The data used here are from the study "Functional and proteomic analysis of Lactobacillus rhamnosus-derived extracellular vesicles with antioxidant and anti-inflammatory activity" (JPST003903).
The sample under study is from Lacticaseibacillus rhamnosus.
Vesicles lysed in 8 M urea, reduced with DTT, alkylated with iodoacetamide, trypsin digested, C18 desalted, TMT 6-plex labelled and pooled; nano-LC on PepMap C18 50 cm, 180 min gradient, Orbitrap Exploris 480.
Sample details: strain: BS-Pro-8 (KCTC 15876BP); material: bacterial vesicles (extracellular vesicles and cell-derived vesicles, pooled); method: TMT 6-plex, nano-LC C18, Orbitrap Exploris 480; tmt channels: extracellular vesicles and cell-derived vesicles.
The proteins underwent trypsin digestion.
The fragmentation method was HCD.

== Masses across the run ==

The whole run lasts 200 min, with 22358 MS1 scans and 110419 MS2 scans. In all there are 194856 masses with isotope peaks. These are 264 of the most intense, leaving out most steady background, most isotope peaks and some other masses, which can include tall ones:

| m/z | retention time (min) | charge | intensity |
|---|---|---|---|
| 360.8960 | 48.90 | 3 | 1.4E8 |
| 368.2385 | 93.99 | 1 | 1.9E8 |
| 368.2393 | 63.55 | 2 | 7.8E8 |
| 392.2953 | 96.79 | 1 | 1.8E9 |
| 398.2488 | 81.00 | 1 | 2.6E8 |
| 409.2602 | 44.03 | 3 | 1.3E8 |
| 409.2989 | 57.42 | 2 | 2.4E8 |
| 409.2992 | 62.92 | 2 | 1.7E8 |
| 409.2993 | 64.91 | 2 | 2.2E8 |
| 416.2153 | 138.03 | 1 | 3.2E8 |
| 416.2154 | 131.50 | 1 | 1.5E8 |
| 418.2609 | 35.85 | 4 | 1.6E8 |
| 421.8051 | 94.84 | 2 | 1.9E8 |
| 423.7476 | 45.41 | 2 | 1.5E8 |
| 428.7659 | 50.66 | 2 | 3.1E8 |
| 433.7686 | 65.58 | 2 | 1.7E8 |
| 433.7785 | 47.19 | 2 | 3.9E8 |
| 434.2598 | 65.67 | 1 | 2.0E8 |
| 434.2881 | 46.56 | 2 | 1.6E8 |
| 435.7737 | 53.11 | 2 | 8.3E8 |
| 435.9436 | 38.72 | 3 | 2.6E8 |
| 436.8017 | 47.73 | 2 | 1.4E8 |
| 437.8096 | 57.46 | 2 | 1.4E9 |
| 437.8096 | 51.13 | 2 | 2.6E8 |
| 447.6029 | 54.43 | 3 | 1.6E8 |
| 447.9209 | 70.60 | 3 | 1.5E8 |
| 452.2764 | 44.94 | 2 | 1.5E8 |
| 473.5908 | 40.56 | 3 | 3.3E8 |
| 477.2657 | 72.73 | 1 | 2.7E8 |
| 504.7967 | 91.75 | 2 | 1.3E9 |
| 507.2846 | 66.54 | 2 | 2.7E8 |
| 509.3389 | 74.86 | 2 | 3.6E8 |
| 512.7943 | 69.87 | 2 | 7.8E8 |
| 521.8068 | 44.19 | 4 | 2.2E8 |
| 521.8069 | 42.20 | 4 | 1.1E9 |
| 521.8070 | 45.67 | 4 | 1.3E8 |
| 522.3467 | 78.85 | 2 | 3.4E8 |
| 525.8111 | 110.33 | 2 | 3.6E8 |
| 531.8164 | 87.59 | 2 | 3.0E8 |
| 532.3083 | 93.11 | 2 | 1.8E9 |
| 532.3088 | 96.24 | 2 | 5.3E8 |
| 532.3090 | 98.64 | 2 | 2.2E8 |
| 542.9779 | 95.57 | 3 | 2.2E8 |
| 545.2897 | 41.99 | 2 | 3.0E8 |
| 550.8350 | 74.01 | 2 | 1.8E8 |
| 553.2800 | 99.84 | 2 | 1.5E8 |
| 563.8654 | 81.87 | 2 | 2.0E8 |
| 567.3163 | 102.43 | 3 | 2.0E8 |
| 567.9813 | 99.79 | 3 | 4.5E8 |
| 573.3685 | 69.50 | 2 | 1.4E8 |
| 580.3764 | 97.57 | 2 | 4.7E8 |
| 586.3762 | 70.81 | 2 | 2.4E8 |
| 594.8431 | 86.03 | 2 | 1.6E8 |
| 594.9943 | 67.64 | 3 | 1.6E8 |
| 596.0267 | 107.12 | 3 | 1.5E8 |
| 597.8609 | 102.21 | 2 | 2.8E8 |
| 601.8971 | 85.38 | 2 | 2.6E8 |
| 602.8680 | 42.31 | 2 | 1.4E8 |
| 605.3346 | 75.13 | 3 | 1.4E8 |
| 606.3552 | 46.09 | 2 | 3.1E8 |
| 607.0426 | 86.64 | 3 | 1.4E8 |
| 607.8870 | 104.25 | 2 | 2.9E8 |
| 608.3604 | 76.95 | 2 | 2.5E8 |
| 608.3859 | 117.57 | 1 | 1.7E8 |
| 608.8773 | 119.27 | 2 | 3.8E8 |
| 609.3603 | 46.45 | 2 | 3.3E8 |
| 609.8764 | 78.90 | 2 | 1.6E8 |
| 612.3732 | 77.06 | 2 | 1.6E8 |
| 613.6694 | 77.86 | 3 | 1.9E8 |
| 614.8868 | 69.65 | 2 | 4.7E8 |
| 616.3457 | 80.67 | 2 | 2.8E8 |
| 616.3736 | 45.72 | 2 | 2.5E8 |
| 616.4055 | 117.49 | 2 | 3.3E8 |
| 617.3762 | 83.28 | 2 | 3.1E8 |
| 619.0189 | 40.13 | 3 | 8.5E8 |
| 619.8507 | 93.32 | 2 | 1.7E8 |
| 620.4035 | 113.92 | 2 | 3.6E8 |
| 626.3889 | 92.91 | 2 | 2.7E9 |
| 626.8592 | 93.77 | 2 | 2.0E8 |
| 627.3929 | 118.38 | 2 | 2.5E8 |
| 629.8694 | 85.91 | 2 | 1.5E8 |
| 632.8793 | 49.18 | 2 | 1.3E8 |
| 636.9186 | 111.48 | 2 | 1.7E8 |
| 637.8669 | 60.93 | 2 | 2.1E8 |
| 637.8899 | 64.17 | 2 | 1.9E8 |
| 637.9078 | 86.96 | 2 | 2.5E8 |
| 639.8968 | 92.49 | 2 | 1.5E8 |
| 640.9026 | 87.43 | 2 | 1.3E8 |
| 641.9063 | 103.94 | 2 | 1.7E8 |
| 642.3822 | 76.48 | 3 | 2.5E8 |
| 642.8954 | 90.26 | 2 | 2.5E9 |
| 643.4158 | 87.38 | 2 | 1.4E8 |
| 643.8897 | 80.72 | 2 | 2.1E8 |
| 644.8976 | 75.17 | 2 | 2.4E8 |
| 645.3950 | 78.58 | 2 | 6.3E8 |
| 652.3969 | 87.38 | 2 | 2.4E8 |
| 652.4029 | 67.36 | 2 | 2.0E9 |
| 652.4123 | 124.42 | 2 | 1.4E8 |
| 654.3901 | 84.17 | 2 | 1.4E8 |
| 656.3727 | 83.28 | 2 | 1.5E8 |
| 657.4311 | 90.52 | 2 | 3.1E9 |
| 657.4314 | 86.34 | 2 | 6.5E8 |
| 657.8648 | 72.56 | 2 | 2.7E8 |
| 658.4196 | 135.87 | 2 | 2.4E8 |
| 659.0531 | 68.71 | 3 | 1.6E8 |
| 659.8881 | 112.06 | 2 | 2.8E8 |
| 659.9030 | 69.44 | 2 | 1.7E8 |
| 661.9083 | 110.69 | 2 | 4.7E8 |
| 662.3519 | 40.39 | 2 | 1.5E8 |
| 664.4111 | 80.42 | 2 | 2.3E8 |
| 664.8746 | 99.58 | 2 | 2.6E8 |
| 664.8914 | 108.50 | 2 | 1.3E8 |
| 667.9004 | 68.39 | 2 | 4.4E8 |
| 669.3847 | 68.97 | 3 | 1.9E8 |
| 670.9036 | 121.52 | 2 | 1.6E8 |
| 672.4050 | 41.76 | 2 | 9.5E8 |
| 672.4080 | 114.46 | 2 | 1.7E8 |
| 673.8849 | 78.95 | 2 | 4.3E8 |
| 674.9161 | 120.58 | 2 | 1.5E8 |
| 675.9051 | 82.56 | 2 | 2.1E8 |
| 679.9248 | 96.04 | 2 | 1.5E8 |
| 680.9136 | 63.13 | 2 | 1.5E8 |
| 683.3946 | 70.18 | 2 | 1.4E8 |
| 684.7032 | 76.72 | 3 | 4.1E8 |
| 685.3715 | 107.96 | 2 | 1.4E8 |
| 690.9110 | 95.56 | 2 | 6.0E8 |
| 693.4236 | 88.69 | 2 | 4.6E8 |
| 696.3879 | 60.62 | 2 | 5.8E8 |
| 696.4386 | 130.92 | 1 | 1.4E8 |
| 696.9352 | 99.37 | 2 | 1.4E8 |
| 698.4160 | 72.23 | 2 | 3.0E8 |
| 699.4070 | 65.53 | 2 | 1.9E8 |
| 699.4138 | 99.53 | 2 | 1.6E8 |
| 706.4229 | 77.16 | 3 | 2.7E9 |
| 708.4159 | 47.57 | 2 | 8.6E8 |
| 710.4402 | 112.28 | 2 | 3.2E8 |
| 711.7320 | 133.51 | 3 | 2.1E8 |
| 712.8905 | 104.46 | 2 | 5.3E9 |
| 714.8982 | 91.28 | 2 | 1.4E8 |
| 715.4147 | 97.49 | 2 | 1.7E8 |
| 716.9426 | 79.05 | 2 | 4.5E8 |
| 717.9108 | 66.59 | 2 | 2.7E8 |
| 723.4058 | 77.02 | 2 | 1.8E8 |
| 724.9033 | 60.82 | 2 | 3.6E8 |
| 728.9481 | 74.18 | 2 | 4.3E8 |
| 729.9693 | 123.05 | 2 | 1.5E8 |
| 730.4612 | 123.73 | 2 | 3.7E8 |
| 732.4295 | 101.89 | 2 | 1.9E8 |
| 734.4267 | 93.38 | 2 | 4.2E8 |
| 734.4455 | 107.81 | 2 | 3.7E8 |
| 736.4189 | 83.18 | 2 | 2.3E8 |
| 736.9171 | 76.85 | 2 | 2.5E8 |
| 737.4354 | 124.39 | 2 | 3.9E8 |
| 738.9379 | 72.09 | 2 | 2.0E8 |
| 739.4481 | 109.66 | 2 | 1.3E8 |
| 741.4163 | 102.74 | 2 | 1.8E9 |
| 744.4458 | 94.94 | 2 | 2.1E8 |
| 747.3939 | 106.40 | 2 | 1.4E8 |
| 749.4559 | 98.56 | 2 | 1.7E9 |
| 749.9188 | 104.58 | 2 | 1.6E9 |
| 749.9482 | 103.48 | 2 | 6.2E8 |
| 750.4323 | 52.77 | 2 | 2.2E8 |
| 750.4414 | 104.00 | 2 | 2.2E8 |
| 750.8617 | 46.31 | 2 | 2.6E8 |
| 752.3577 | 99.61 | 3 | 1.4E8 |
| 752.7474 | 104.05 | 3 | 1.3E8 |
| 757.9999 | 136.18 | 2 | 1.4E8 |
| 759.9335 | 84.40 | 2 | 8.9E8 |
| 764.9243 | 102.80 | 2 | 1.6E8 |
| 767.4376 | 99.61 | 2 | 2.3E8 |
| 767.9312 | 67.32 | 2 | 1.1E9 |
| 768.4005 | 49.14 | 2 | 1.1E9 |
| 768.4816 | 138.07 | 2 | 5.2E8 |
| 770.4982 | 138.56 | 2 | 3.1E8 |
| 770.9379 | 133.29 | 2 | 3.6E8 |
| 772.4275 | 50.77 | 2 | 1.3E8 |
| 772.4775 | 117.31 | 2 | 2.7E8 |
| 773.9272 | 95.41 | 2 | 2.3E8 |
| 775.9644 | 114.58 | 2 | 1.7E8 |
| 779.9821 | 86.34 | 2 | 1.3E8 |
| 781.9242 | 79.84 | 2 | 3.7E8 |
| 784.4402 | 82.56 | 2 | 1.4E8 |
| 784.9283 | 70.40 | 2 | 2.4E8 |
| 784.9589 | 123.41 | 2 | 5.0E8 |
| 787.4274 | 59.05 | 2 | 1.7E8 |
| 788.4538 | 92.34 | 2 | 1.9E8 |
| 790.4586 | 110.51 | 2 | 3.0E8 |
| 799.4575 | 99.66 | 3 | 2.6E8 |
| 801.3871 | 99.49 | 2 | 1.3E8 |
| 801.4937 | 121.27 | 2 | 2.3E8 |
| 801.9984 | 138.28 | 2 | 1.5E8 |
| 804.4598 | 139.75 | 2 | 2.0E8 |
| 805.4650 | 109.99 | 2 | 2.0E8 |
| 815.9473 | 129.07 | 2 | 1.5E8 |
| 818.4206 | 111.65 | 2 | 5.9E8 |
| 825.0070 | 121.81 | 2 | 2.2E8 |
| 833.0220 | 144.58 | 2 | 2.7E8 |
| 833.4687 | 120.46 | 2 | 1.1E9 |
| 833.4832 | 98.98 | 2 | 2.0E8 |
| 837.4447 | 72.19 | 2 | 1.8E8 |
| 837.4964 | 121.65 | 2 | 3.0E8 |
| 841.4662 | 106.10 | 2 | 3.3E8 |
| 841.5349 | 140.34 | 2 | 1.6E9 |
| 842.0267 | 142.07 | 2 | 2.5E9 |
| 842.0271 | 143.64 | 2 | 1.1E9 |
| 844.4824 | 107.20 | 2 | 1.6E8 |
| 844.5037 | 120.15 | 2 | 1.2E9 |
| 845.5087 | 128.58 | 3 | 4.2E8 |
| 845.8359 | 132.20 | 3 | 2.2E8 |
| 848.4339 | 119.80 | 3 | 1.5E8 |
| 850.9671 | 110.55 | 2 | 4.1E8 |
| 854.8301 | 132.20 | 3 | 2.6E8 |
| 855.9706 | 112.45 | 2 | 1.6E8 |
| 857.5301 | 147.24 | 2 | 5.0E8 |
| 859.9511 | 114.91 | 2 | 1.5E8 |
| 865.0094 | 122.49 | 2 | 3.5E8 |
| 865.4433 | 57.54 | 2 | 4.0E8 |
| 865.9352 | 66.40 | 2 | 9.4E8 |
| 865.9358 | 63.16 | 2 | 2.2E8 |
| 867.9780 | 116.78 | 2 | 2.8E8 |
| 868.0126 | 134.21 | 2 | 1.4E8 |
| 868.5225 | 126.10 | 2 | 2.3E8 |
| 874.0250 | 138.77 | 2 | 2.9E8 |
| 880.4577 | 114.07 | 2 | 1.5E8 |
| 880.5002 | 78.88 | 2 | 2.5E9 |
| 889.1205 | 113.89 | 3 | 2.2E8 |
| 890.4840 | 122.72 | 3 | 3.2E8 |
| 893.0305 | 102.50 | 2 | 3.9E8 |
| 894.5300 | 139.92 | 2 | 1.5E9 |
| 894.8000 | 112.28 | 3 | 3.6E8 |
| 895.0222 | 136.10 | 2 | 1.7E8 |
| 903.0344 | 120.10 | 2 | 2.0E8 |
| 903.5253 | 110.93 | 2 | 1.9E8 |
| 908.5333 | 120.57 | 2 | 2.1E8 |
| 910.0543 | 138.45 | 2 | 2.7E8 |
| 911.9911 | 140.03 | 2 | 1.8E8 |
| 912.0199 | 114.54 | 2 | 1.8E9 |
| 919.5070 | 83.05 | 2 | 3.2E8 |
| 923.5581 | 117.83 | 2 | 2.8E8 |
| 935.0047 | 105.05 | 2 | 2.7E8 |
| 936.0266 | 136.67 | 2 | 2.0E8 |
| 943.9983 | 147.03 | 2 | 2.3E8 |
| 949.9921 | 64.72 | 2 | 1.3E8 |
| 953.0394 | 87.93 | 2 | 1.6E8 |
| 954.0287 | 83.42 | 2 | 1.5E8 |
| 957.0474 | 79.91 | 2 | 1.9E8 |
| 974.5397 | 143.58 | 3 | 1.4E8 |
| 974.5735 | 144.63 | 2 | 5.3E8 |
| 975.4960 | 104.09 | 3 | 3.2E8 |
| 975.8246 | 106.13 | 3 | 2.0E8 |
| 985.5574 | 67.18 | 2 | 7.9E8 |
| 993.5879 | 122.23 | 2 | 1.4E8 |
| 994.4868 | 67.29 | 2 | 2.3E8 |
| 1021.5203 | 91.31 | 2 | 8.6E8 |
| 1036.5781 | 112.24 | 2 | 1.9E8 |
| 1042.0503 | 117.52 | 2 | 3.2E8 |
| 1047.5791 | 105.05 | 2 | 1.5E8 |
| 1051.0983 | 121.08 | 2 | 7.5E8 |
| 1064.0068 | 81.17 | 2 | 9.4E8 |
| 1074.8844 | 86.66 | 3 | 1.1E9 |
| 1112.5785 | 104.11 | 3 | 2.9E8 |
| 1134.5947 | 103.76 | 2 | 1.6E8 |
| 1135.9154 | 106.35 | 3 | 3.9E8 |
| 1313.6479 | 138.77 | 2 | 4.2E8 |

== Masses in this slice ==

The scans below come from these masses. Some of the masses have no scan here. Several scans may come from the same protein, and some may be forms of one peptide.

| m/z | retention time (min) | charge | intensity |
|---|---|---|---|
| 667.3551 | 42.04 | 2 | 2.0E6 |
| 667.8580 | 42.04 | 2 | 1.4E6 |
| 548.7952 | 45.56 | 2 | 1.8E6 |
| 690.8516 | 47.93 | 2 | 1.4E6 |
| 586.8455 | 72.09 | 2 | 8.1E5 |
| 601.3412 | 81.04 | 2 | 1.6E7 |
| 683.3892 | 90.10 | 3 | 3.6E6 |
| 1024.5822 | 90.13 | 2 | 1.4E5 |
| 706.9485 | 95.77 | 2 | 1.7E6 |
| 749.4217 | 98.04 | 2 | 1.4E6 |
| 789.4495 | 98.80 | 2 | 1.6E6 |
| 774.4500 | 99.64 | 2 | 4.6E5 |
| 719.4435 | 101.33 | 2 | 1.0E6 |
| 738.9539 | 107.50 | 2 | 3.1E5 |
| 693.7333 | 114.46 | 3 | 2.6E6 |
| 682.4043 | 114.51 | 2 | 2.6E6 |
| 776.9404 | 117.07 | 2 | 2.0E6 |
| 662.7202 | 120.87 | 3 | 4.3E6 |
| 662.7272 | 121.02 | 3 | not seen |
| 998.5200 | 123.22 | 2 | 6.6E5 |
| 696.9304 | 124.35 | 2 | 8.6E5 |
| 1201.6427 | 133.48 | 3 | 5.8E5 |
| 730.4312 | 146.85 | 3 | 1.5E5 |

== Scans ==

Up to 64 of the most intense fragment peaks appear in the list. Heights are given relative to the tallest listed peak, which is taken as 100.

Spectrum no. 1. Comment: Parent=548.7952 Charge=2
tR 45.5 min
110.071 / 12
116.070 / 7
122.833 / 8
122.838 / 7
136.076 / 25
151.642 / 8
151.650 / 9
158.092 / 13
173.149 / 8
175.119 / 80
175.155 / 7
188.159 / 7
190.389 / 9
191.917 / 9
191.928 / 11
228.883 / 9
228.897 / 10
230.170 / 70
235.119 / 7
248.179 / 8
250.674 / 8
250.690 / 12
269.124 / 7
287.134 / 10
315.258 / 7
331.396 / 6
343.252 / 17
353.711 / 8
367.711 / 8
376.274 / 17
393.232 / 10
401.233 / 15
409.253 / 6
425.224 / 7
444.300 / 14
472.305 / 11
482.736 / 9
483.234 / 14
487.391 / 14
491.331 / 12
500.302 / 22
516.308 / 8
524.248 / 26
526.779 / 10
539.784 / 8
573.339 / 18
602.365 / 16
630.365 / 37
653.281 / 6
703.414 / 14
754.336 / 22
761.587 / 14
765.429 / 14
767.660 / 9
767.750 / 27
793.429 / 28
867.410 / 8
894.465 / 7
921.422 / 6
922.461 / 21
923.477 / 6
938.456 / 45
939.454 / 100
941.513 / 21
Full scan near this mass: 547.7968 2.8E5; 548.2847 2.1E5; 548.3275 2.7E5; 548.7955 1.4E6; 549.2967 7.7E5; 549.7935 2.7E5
Assignments:
y1+: 175.119
intact tag: 230.170
b4+: 630.365
b5+: 793.429
y4+: 524.248
immonium Y: 136.076
y6+: 754.336
b6+: 922.461
b3+: 573.339
b1+: 343.252
a4+: 602.365
a5+: 765.429
b2+: 444.300
y1-NH3+: 158.092
y2-NH3+: 287.134
precursor-H2O++: 539.784
a1+: 315.258
y5+: 653.281
Candidate: [TMT6plex]-ITEGYER
Reliability: very high, 99%
Lower-ranked matches: none close

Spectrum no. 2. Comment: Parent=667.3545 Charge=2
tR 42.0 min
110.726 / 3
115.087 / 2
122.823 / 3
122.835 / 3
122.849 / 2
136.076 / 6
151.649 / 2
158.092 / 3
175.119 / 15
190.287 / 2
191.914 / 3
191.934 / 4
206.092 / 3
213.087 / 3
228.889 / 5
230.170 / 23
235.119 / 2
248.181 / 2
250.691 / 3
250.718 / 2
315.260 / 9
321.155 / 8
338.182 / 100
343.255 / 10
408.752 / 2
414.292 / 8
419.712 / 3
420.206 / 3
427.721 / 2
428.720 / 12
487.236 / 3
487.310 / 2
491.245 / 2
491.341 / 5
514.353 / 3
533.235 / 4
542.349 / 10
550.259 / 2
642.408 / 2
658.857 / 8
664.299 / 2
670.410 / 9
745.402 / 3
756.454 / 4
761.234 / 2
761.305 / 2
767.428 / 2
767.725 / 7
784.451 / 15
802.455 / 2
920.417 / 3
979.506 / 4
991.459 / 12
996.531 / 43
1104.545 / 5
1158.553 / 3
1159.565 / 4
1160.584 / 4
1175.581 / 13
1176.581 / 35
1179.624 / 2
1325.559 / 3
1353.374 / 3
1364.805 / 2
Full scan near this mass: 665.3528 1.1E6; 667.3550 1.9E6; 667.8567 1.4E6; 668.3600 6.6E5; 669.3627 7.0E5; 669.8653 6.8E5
Assignments:
y2+: 338.182
b7+: 996.531
intact tag: 230.170
y1+: 175.119
b5+: 784.451
y8+: 991.459
b1+: 343.255
b3+: 542.349
a1+: 315.260
b4+: 670.410
b2+: 414.292
y2-NH3+: 321.155
immonium Y: 136.076
y4-NH3+: 533.235
a5+: 756.454
b7-NH3+: 979.506
int. PD: 213.087
y7+: 920.417
y1-NH3+: 158.092
a3+: 514.353
y4+: 550.259
b5-NH3+: 767.428
y5+: 664.299
Candidate: [TMT6plex]-LAQQNPDYR
Reliability: very high, 99%
Lower-ranked matches: none close

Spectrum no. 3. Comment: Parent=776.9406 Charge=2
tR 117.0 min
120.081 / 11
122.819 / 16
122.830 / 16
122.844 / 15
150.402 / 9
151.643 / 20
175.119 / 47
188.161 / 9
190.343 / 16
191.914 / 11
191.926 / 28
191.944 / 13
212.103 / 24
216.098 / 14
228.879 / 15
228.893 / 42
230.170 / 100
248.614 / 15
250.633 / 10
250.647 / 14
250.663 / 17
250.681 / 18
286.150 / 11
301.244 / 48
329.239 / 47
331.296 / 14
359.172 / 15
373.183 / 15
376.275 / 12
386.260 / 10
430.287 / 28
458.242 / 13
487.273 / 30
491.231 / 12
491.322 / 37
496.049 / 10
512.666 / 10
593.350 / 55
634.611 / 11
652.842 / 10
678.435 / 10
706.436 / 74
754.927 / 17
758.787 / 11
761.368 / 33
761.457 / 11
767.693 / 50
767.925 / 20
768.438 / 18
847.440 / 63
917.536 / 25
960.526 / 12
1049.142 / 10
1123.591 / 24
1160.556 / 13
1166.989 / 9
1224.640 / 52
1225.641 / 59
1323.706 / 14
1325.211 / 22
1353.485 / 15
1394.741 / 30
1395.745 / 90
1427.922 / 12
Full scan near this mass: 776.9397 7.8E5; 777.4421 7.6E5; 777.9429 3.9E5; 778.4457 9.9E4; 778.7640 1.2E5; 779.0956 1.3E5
Assignments:
intact tag: 230.170
b4+: 706.436
y7+: 847.440
y10+ isotope: 1225.641
b3+: 593.350
y10+: 1224.640
a1+: 301.244
y1+: 175.119
b1+: 329.239
b2+: 430.287
b6+: 917.536
y9+: 1123.591
y3-NH3+: 373.183
int. PNF: 359.172
int. PNFV: 458.242
y8+: 960.526
y2-NH3+: 286.150
immonium F: 120.081
a4+: 678.435
Candidate: [TMT6plex]-VTYIPNFVSQR
Reliability: very high, 99%
Lower-ranked matches: none close

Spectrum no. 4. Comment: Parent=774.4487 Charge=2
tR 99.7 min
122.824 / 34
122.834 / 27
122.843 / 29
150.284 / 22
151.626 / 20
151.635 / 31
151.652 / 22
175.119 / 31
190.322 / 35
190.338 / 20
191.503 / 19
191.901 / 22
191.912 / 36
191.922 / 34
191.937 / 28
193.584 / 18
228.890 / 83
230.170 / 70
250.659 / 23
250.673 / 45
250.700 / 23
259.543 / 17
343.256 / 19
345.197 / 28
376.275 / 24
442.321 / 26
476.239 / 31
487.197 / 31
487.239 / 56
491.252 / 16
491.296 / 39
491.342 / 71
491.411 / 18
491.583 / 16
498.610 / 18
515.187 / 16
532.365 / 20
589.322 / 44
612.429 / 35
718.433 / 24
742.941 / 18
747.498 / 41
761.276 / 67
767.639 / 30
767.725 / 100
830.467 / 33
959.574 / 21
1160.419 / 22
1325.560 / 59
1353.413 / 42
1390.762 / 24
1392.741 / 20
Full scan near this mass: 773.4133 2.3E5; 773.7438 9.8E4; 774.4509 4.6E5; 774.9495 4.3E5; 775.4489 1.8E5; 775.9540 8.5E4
Assignments:
intact tag: 230.170
b3+: 589.322
b5+: 830.467
b2+: 476.239
b1+: 345.197
y1+: 376.275
y5+: 718.433
y7+: 959.574
y3+: 532.365
Candidate: [TMT6plex]-DMILQGEVGK[TMT6plex]
Reliability: high, 90%
Lower-ranked matches: none close

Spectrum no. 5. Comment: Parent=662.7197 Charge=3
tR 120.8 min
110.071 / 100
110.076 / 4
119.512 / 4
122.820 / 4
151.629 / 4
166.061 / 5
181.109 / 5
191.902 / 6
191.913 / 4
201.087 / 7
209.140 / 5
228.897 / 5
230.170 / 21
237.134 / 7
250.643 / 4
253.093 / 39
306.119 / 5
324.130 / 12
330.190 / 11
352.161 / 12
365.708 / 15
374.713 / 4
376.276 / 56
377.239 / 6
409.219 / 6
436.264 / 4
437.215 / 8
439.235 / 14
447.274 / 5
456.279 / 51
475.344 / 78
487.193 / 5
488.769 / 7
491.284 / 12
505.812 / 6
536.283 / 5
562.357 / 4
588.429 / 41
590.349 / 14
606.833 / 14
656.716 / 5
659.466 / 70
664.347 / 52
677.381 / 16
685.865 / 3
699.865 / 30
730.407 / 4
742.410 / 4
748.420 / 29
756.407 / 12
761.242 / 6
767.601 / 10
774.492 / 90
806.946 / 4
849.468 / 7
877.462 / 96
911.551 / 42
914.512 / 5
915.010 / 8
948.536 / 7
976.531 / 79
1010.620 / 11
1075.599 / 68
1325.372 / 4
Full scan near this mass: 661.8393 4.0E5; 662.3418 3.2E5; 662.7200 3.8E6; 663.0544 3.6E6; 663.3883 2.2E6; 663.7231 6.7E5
Assignments:
immonium H: 110.071
b6+: 877.462
y5+: 774.492
b7+: 976.531
y2+: 475.344
y4+: 659.466
b8+: 1075.599
y1+: 376.276
b10++: 664.347
y6++: 456.279
y6+: 911.551
y3+: 588.429
int. HD: 253.093
b11++: 699.865
b5+: 748.420
intact tag: 230.170
b4+: 677.381
b9++: 606.833
b3+: 590.349
int. HDA: 324.130
b12++: 756.407
b2+: 491.284
int. VHD: 352.161
y7+: 1010.620
int. HDAI: 437.215
int. AE: 201.087
a6+: 849.468
a7+: 948.536
int. VH: 237.134
y7++: 505.812
b1+: 377.239
y6-H2O++: 447.274
int. VH-CO: 209.140
precursor-H2O+++: 656.716
a3+: 562.357
b5-H2O+: 730.407
Candidate: [TMT6plex]-FNVSAEVVHDAIVK[TMT6plex]
Reliability: very high, 99%
Lower-ranked matches: none close

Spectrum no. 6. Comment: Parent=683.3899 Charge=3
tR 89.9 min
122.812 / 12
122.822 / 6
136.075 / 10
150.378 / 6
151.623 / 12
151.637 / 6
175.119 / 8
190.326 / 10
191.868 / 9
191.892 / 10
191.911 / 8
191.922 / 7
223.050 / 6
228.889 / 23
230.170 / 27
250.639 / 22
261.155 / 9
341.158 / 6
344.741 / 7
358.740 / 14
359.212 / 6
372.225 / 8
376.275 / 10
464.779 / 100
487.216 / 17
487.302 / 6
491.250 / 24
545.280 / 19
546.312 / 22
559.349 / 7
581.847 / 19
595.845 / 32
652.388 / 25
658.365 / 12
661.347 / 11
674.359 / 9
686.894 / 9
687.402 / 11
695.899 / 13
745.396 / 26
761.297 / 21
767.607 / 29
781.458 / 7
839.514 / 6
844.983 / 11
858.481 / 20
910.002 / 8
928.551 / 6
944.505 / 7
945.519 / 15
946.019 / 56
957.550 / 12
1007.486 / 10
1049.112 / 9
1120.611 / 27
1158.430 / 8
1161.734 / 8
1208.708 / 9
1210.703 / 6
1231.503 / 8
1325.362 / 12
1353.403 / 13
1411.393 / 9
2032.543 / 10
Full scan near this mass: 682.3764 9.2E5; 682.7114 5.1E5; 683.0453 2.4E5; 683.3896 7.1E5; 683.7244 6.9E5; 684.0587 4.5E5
Assignments:
b4++: 464.779
b6++: 595.845
y11+: 1120.611
intact tag: 230.170
y8+: 745.396
b7++: 652.388
int. DYVL: 491.250
b5++: 546.312
y9+: 858.481
y6+: 545.280
b2++: 358.740
b8++: 695.899
y7+: 658.365
y10+: 957.550
b8-H2O++ isotope: 687.402
b11++: 844.983
immonium Y: 136.075
b8-H2O++: 686.894
y1+: 175.119
b4+: 928.551
b1+: 359.212
Candidate: [TMT6plex]-EK[TMT6plex]PDYVLSIGQAGGR
Reliability: very high, 99%
Lower-ranked matches: none close

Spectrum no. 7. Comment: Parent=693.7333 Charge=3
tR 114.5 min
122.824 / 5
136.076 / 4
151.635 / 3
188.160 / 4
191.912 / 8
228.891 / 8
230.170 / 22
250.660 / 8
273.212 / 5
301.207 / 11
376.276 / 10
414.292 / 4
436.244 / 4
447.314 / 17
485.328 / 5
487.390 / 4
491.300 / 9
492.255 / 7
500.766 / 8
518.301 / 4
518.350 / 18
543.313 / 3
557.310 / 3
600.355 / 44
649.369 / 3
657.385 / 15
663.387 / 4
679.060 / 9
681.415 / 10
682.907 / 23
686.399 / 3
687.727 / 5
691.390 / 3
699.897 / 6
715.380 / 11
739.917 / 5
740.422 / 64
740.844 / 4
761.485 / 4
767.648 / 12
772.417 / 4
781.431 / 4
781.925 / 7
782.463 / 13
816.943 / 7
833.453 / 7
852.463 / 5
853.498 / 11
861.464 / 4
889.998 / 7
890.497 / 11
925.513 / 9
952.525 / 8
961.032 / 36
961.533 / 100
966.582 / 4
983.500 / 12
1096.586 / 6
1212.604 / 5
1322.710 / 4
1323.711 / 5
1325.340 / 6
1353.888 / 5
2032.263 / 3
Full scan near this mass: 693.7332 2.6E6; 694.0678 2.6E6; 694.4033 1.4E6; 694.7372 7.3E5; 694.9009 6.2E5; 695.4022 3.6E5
Assignments:
y11++: 740.422
b4+: 600.355
y10++: 682.907
intact tag: 230.170
y3+: 518.350
y2+: 447.314
y5+: 782.463
b7-NH3+: 983.500
y6+: 853.498
b1+: 301.207
b5+: 715.380
y14++ isotope: 890.497
y1+: 376.276
y4+: 681.415
b7++: 500.766
b13++: 816.943
y14++: 889.998
b7-NH3++: 492.255
y13++: 833.453
b8-NH3+: 1096.586
b11++: 699.897
b14++: 852.463
precursor-H2O+++: 687.727
b3+: 485.328
a1+: 273.212
immonium Y: 136.076
b2+: 414.292
b12-H2O++: 772.417
b6++: 436.244
b12++: 781.431
y7+: 966.582
b10++: 649.369
b8++: 557.310
Candidate: [TMT6plex]-ALADDRELLATYAAK[TMT6plex]
Reliability: very high, 99%
Lower-ranked matches: none close

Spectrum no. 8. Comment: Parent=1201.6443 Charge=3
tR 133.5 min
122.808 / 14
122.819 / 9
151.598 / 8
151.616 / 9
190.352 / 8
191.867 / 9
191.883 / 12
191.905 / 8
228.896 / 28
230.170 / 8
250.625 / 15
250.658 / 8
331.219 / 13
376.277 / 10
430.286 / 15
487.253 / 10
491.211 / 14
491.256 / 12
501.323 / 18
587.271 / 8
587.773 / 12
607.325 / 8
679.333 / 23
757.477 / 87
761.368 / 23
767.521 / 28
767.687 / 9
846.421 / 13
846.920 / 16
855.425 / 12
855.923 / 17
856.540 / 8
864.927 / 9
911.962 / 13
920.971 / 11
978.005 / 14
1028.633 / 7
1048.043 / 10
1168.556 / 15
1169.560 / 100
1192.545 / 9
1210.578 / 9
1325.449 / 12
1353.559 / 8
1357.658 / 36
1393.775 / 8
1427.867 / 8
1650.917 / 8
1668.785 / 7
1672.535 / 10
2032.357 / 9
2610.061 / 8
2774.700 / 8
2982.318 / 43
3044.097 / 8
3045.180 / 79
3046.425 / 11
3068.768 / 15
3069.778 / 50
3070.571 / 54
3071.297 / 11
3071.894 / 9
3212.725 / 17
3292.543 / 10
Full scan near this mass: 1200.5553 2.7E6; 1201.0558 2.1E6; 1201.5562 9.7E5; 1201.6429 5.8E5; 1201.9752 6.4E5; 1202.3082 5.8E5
Assignments:
y5+: 757.477
b10+: 1357.658
b10++: 679.333
b14-NH3++: 855.923
b15-H2O++: 911.962
b5-H2O+: 855.425
b15++: 920.971
b18-NH3++: 1048.043
y1+: 376.277
y6+: 856.540
b3+: 607.325
b8++: 587.271
intact tag: 230.170
y8+: 1028.633
Candidate: [TMT6plex]-YVDEHGNEIAPATTLIGTVGGSYTAVPANVK[TMT6plex]
Reliability: high, 90%
Lower-ranked matches: none close

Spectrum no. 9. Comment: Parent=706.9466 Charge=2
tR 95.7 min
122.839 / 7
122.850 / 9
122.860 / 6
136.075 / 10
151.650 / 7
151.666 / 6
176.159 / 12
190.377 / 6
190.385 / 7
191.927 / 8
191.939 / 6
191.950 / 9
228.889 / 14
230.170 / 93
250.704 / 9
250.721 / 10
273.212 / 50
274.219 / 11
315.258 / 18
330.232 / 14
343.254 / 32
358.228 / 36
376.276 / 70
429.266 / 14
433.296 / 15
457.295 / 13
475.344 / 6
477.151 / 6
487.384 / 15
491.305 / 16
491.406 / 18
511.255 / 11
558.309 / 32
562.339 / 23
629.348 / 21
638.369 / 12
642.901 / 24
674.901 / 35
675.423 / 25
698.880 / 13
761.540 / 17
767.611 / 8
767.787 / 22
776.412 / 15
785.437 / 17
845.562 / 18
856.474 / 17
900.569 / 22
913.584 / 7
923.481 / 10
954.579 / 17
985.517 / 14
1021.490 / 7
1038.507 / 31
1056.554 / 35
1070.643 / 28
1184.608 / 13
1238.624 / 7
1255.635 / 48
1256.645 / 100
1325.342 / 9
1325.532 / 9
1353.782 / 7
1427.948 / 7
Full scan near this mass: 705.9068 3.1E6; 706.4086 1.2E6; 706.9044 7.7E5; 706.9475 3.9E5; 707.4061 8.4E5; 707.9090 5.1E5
Assignments:
intact tag: 230.170
y1+: 376.276
b1+: 343.254
y8+: 1070.643
y4+: 675.423
a1+: 315.258
b2+: 457.295
y2+: 475.344
Candidate: [TMT6plex]-INPAIEAVK[TMT6plex]
Reliability: very high, 98%
Lower-ranked matches: none close
Apparently also in the isolation window: [TMT6plex]-QAEAFFDK[TMT6plex], 2+, precursor 707.39. Ions: b2+ 429.266, y2+ 491.305, b3+ 558.309, b4+ 629.348, y3+ 638.369, b5+ 776.412, y4+ 785.437, y5+ 856.474, b6+ 923.481, y6+ 985.517, b7+ 1038.507, y7+ 1056.554

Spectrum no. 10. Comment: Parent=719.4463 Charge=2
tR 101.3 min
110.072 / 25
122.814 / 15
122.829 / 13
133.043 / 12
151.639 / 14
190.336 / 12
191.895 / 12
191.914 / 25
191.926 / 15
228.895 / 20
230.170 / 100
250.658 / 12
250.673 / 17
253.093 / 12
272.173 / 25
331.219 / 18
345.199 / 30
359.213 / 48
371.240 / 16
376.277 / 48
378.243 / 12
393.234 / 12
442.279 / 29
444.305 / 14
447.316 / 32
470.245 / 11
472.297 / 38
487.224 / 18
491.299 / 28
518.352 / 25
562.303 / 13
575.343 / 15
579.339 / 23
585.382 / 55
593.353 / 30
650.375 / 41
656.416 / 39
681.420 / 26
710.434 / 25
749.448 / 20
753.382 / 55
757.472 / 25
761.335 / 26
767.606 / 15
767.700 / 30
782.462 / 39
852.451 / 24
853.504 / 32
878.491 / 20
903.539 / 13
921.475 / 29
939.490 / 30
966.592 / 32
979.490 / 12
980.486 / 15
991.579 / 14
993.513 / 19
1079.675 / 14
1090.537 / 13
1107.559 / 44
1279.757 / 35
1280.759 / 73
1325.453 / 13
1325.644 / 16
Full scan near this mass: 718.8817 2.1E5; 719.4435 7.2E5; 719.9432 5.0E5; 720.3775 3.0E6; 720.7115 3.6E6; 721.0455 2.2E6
Against scan 7, this peptide measures about 641.30 Da lighter. Shared peaks include that scan's y1+, y2+, y3+, y4+, y5+, y6+ and y7+.
Assignments:
intact tag: 230.170
b3+: 585.382
y1+: 376.277
b1+: 359.213
y5+: 782.462
b4+: 656.416
b2+: 472.297
y2+: 447.316
y7+: 966.592
y6+: 853.504
y4+: 681.420
b5+: 757.472
y3+: 518.352
precursor-H2O++: 710.434
a1+: 331.219
a2+: 444.305
y8+: 1079.675
b7+: 991.579
Candidate: [TMT6plex]-ELLATYAAK[TMT6plex]
Reliability: high, 90%
Lower-ranked matches: none close

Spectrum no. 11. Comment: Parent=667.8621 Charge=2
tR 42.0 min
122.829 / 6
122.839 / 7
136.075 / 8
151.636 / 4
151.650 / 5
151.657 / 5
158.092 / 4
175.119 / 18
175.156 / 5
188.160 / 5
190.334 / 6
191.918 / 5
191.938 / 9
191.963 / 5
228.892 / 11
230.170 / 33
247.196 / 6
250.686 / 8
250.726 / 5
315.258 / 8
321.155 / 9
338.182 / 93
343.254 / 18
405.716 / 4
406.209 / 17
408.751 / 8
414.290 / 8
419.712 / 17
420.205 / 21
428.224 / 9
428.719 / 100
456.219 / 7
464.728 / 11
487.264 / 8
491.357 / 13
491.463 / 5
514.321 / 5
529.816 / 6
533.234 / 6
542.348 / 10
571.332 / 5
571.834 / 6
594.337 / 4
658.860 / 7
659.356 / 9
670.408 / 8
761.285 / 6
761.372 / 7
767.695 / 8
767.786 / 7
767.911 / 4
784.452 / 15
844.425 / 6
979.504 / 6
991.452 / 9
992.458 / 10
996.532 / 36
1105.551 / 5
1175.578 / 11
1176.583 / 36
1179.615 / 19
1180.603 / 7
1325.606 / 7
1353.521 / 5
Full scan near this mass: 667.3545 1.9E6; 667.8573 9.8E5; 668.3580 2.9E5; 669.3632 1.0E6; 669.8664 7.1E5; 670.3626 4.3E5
Assignments:
y2+: 338.182
b7+: 996.532
intact tag: 230.170
b1+: 343.254
y1+: 175.119
b5+: 784.452
y8+ isotope: 992.458
b3+: 542.348
y8+: 991.452
y2-NH3+: 321.155
b2+: 414.290
a1+: 315.258
b4+: 670.408
immonium Y: 136.075
b7-NH3+: 979.504
y4-NH3+: 533.234
y1-NH3+: 158.092
Candidate: [TMT6plex]-LAQQNPDYR isolated at M+1
Reliability: very high, 99%
Lower-ranked matches: none close

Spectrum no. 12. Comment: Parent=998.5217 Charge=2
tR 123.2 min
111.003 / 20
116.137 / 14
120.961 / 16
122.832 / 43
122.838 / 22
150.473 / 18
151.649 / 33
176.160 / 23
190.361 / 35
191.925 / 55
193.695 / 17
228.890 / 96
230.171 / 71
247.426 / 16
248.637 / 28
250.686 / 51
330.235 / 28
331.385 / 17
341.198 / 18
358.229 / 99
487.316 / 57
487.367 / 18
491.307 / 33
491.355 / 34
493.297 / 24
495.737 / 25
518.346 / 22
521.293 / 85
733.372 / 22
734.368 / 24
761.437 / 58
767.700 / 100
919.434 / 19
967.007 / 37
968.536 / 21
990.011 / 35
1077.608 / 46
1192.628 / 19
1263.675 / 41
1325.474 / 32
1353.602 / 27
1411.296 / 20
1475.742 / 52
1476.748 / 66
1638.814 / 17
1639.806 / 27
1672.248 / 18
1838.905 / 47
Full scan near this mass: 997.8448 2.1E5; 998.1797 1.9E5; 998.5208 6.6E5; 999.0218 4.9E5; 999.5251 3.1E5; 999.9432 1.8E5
Assignments:
b1+: 358.229
b2+: 521.293
intact tag: 230.171
y14+ isotope: 1476.748
y14+: 1475.742
y10+: 1077.608
y12+: 1263.675
precursor-NH3++: 990.011
a1+: 330.235
y15+ isotope: 1639.806
a2+: 493.297
b4+: 733.372
y11+: 1192.628
b6+: 919.434
y15+: 1638.814
Candidate: [TMT6plex]-QYPDADAAFANITLTR
Reliability: high, 90%
Lower-ranked matches: none close

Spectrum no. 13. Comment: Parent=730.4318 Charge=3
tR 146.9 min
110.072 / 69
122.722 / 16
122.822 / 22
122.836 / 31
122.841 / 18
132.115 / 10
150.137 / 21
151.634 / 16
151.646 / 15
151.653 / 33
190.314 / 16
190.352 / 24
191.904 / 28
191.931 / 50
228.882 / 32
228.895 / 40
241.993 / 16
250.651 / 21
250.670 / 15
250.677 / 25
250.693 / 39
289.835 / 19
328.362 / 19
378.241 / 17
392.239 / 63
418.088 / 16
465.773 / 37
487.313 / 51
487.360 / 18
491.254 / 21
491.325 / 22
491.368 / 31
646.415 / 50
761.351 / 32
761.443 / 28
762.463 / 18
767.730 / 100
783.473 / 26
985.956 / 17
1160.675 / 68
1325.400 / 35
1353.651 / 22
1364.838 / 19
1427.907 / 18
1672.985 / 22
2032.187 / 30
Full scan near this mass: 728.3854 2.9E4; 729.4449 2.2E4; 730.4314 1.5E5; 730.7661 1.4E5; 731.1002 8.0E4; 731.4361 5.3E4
Assignments:
immonium H: 110.072
y9+: 1160.675
b5++: 392.239
b4+: 646.415
b6++: 465.773
b5+: 783.473
y5+: 762.463
Candidate: [TMT6plex]-IGFVHFVPSTLDASLK[TMT6plex]
Reliability: low, 55%
Lower-ranked matches: other (low, 45%)

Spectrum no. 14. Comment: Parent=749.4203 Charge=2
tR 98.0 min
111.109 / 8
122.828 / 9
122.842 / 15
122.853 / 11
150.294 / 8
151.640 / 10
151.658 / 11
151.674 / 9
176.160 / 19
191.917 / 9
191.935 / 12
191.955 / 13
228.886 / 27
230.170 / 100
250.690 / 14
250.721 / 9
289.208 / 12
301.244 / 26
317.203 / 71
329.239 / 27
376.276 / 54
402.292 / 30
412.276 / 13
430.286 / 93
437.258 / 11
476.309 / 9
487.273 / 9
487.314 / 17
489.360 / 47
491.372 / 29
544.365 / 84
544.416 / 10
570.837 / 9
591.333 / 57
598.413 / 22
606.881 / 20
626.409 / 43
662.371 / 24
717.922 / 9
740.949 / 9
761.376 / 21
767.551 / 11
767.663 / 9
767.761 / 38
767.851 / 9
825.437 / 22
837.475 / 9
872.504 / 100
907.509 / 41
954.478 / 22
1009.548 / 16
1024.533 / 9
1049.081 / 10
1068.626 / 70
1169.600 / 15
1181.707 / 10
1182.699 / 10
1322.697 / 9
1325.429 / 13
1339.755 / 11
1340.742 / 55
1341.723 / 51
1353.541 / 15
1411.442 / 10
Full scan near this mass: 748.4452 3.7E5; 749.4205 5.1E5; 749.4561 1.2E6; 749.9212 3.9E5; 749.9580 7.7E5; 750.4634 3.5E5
Assignments:
intact tag: 230.170
y2-NH3+: 430.286
y3+: 544.365
b3+: 591.333
y1+: 376.276
y6+: 907.509
b1+: 329.239
a1+: 301.244
b4+: 662.371
b5+: 825.437
b6+: 954.478
y8+: 1169.600
b2+: 476.309
Candidate: [TMT6plex]-VFDAYEPAK[TMT6plex]
Reliability: very high, 99%
Lower-ranked matches: none close

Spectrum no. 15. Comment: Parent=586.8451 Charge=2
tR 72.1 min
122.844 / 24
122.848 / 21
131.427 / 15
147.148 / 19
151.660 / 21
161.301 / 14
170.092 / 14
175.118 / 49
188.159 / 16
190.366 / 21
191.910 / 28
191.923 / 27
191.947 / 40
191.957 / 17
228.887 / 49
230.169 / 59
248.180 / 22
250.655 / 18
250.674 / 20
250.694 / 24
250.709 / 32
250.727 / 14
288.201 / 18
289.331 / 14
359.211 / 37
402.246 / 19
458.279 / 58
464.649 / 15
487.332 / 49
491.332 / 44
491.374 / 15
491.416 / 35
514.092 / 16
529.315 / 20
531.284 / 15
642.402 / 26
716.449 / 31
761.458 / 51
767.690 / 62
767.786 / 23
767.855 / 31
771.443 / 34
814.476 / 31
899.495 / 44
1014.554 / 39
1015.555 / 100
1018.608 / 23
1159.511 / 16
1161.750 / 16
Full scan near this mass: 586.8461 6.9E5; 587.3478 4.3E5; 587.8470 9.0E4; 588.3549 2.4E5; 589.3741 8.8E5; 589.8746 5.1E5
Assignments:
intact tag: 230.169
y1+: 175.118
b6+: 899.495
b1+: 359.211
b5+: 771.443
y7+: 814.476
b4+: 642.402
b3+: 529.315
y3+: 402.246
y4+: 531.284
Candidate: [TMT6plex]-ELGIEQVR
Reliability: very high, 99%
Lower-ranked matches: none close

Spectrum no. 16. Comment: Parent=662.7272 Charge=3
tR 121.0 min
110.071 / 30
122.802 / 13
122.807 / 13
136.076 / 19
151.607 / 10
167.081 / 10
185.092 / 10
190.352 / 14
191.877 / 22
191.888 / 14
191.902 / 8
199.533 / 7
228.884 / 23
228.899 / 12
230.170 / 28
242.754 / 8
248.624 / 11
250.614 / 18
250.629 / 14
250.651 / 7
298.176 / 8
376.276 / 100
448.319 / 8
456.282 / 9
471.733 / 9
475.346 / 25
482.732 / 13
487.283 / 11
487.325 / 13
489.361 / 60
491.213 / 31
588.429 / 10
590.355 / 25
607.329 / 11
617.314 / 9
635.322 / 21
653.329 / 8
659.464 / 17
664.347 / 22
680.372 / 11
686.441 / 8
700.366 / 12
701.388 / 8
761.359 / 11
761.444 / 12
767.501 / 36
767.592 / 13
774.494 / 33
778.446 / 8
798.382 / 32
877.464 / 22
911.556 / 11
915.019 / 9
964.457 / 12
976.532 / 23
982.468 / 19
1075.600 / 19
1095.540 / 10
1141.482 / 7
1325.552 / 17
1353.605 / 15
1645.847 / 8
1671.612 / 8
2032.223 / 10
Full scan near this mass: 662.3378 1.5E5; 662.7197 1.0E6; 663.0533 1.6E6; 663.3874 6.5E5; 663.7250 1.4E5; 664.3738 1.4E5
The same precursor as scan 5 and at about the same time. The peaks in common include that scan's b10++, y1+, y2+, y3+, y4+, y5+, y6+ and y6++.
Assignments:
y1+: 376.276
y5+: 774.494
immonium H: 110.071
intact tag: 230.170
b3+: 590.355
y2+: 475.346
b7+: 976.532
b10++: 664.347
b6+: 877.464
b8+: 1075.600
y4+: 659.464
y6+: 911.556
y3+: 588.429
y6++: 456.282
Candidate: [TMT6plex]-FNVSAEVVHDAIVK[TMT6plex]
Reliability: high, 90%
Lower-ranked matches: none close

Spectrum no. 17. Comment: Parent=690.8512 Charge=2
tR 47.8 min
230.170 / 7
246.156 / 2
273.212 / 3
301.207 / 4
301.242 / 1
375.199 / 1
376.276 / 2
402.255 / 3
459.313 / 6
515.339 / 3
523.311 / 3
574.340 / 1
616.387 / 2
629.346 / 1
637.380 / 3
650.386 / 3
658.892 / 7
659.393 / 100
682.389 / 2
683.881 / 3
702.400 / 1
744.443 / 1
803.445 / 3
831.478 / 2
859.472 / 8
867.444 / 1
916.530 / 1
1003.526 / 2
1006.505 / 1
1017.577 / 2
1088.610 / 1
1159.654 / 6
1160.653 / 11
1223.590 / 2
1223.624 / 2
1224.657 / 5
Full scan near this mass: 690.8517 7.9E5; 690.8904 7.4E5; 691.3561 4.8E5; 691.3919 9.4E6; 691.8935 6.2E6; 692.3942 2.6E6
Assignments:
intact tag: 230.170
a2+: 402.255
y2+: 246.156
y3+: 375.199
b4+: 629.346
b7+: 1006.505
Candidate: [TMT6plex]-EAAQVYDEAR
Reliability: high, 90%
Lower-ranked matches: none close
Apparently also in the isolation window: [TMT6plex]-ATLTQDM[Oxidation]K[TMT6plex], 2+, precursor 691.39. Ions: y1+ 376.276, b3+ 515.339, y2+ 523.311, b4+ 616.387, b5+ 744.443, b6+ 859.472, y5+ 867.444

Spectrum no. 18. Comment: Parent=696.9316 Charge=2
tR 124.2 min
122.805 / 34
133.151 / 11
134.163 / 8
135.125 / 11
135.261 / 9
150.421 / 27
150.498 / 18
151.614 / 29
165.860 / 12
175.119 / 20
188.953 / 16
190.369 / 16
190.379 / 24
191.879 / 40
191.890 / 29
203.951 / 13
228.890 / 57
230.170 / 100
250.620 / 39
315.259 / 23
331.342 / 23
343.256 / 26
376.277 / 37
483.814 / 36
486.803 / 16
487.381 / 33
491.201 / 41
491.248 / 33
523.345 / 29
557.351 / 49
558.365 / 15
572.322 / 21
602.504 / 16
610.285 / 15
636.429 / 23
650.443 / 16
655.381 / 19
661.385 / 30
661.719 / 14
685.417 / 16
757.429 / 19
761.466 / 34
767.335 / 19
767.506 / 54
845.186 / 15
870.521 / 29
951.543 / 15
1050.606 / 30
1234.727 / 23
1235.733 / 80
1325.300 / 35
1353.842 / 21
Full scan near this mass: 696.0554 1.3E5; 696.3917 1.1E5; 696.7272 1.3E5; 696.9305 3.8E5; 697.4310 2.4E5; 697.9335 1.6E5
Assignments:
intact tag: 230.170
b3+: 557.351
y1+: 376.277
y7+: 1050.606
y2+: 523.345
b6+: 870.521
b1+: 343.256
y3+: 636.429
a1+: 315.259
b5+: 757.429
y6+: 951.543
Candidate: [TMT6plex]-IVDEALFK[TMT6plex]
Reliability: very high, 99%
Lower-ranked matches: none close

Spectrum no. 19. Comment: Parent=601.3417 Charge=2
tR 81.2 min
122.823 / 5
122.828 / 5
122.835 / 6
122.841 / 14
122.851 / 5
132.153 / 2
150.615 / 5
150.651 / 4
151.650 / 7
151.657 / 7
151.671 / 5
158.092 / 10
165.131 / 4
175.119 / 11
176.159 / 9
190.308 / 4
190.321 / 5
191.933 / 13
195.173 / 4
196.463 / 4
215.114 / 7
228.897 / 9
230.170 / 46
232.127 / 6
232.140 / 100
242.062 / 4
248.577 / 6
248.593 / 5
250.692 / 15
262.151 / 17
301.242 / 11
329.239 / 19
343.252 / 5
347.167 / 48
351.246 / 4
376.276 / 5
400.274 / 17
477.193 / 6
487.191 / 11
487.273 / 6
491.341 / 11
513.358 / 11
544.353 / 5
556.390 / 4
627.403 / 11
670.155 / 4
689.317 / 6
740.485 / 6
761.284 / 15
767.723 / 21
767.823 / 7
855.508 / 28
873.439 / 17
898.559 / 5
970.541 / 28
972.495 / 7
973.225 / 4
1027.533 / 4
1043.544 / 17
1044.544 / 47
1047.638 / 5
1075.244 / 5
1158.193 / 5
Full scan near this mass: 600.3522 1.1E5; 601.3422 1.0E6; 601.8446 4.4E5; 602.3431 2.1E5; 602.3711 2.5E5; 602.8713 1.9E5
Assignments:
y2+: 232.140
y3+: 347.167
intact tag: 230.170
b6+: 855.508
b7+: 970.541
b1+: 329.239
b2+: 400.274
y8+: 873.439
y1+: 175.119
a1+: 301.242
b4+: 627.403
b3+: 513.358
y1-NH3+: 158.092
y2-NH3+: 215.114
b5+: 740.485
y6+: 689.317
Candidate: [TMT6plex]-VAINLDDGR
Reliability: very high, 99%
Lower-ranked matches: none close

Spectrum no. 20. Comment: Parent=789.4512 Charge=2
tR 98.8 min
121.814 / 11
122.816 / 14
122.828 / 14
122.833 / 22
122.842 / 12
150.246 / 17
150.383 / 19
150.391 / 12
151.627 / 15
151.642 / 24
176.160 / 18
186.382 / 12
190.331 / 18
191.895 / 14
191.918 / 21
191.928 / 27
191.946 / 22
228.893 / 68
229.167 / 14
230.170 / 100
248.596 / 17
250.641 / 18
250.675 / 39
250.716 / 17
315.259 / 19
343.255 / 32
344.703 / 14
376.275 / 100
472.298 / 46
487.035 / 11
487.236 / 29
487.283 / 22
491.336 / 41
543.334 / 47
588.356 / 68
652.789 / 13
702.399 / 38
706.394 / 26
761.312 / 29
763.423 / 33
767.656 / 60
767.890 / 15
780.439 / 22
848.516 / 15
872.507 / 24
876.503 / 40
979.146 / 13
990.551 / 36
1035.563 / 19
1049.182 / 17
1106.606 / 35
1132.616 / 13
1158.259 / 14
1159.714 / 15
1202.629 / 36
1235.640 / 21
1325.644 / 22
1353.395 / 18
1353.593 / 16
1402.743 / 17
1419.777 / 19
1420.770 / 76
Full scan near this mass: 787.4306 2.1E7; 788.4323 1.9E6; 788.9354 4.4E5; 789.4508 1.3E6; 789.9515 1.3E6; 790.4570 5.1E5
Assignments:
intact tag: 230.170
y1+: 376.275
y3+: 588.356
b3+: 543.334
b2+: 472.298
b6+: 876.503
y4+: 702.399
b7+: 990.551
b9+: 1202.629
y8+: 1106.606
b5+: 763.423
b1+: 343.255
b4+: 706.394
y6+: 872.507
precursor-H2O++: 780.439
y9+: 1235.640
y7+: 1035.563
a1+: 315.259
Candidate: [TMT6plex]-LEAYGINPDK[TMT6plex]
Reliability: very high, 99%
Lower-ranked matches: none close

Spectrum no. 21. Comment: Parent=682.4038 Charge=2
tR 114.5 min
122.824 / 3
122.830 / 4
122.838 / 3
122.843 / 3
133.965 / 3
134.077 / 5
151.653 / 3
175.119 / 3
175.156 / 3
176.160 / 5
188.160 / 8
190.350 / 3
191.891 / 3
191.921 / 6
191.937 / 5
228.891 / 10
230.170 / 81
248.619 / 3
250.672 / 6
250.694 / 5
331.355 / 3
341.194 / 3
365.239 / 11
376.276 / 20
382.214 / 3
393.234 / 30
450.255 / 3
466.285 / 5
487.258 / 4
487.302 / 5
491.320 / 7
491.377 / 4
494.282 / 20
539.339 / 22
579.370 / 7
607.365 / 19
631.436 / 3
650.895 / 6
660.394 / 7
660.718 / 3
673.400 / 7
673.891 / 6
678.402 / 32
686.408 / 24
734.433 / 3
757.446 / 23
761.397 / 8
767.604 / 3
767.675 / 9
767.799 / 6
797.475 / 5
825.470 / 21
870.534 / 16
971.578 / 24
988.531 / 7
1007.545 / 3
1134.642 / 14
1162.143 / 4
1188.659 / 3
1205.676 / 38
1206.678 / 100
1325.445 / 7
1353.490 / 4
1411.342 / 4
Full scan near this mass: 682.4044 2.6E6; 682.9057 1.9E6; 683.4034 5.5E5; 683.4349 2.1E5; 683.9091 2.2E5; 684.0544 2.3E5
Assignments:
intact tag: 230.170
b4+: 678.402
b1+: 393.234
y6+: 971.578
y3+: 686.408
y4+: 757.446
y2+: 539.339
b5+: 825.470
y1+: 376.276
b2+: 494.282
b3+: 607.365
y5+: 870.534
a1+: 365.239
precursor-H2O++: 673.400
b6+: 988.531
b4-H2O+: 660.394
a3+: 579.370
precursor-NH3++: 673.891
a5+: 797.475
a2+: 466.285
Candidate: [TMT6plex]-YTLAFYK[TMT6plex]
Reliability: very high, 99%
Lower-ranked matches: none close

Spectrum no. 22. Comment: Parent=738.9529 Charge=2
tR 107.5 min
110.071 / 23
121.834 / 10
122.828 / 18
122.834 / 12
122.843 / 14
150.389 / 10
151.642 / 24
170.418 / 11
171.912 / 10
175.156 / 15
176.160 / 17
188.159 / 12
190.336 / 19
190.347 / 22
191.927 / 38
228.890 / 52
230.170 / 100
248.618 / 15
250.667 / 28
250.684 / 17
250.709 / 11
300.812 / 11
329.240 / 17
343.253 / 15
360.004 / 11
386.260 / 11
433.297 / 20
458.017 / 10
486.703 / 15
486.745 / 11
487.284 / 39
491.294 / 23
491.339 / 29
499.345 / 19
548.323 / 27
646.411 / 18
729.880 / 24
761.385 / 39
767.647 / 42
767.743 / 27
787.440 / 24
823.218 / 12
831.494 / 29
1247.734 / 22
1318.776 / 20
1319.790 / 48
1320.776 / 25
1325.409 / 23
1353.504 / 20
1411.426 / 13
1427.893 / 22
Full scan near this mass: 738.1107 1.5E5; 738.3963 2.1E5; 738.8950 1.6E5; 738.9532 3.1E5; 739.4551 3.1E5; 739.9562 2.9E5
Assignments: -
Candidate: unassigned

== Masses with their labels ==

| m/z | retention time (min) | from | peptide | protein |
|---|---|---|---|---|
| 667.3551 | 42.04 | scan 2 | [TMT6plex]-LAQQNPDYR | Glycosyltransferase (A0AB74IDL9) |
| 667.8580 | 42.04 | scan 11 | [TMT6plex]-LAQQNPDYR isolated at M+1 | Glycosyltransferase (A0AB74IDL9) |
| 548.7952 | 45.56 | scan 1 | [TMT6plex]-ITEGYER | Glycosyltransferase (A0AB74IDL9) |
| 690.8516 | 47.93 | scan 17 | [TMT6plex]-EAAQVYDEAR | Glycosyltransferase (A0AB74IDL9) |
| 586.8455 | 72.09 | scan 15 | [TMT6plex]-ELGIEQVR | XRE family transcriptional regulator (A0AAC9LZ84) |
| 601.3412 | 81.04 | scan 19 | [TMT6plex]-VAINLDDGR | pcp |
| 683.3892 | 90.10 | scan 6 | [TMT6plex]-EK[TMT6plex]PDYVLSIGQAGGR | pcp |
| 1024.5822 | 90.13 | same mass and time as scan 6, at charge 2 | [TMT6plex]-EK[TMT6plex]PDYVLSIGQAGGR | pcp |
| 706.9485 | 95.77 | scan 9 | [TMT6plex]-INPAIEAVK[TMT6plex] | pcp |
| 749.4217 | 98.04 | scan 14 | [TMT6plex]-VFDAYEPAK[TMT6plex] | TetR/AcrR family transcriptional regulator (A0A853J4K4) |
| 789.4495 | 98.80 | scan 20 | [TMT6plex]-LEAYGINPDK[TMT6plex] | Glycosyltransferase (A0AB74IDL9) |
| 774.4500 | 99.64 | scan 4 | [TMT6plex]-DMILQGEVGK[TMT6plex] | LPXTG cell wall anchor domain-containing protein (A0A508Z1W1) |
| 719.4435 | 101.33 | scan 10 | [TMT6plex]-ELLATYAAK[TMT6plex] | Glycosyltransferase (A0AB74IDL9) |
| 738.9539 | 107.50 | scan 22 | unknown | - |
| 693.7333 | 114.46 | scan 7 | [TMT6plex]-ALADDRELLATYAAK[TMT6plex] | Glycosyltransferase (A0AB74IDL9) |
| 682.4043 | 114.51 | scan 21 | [TMT6plex]-YTLAFYK[TMT6plex] | Glycosyltransferase (A0AB74IDL9) |
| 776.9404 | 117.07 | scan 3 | [TMT6plex]-VTYIPNFVSQR | Glycosyltransferase (A0AB74IDL9) |
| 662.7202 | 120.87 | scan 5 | [TMT6plex]-FNVSAEVVHDAIVK[TMT6plex] | pcp |
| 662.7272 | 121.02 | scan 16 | [TMT6plex]-FNVSAEVVHDAIVK[TMT6plex] | pcp |
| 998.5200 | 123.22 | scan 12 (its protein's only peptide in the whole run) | [TMT6plex]-QYPDADAAFANITLTR | ABC transporter permease (A0A7Y7QG99) (rests on one peptide) |
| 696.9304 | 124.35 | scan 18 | [TMT6plex]-IVDEALFK[TMT6plex] | XRE family transcriptional regulator (A0AAC9LZ84) |
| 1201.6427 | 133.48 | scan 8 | [TMT6plex]-YVDEHGNEIAPATTLIGTVGGSYTAVPANVK[TMT6plex] | LPXTG cell wall anchor domain-containing protein (A0A508Z1W1) |
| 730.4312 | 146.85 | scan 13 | [TMT6plex]-IGFVHFVPSTLDASLK[TMT6plex] (uncertain) | Glycosyltransferase (A0AB74IDL9), if the peptide is right |

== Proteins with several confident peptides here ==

- Scans 1, 2, 3, 7, 10, 11, 17, 20 and 21: 8 peptides of Glycosyltransferase (E6L36_10760, A0AB74IDL9). These scans cover residues 99-105, 121-141, 185-193, 205-211, 298-312 and 315-324 of its 342 residues. Scan 13 may belong here too.
- Scans 4 and 8: 2 peptides of LPXTG cell wall anchor domain-containing protein (E6L36_03115, A0A508Z1W1). These scans cover residues 96-105 and 158-188 of its 438 residues.
- Scans 5, 6, 9, 16 and 19: 4 peptides of Pyrrolidone-carboxylate peptidase (pcp, A0AAP8LW23). These scans cover residues 16-24, 44-72 and 80-88 of its 215 residues.
- Scans 15 and 18: 2 peptides of XRE family transcriptional regulator (BWR10_00495, A0AAC9LZ84). These scans cover residues 18-25 and 265-272 of its 293 residues.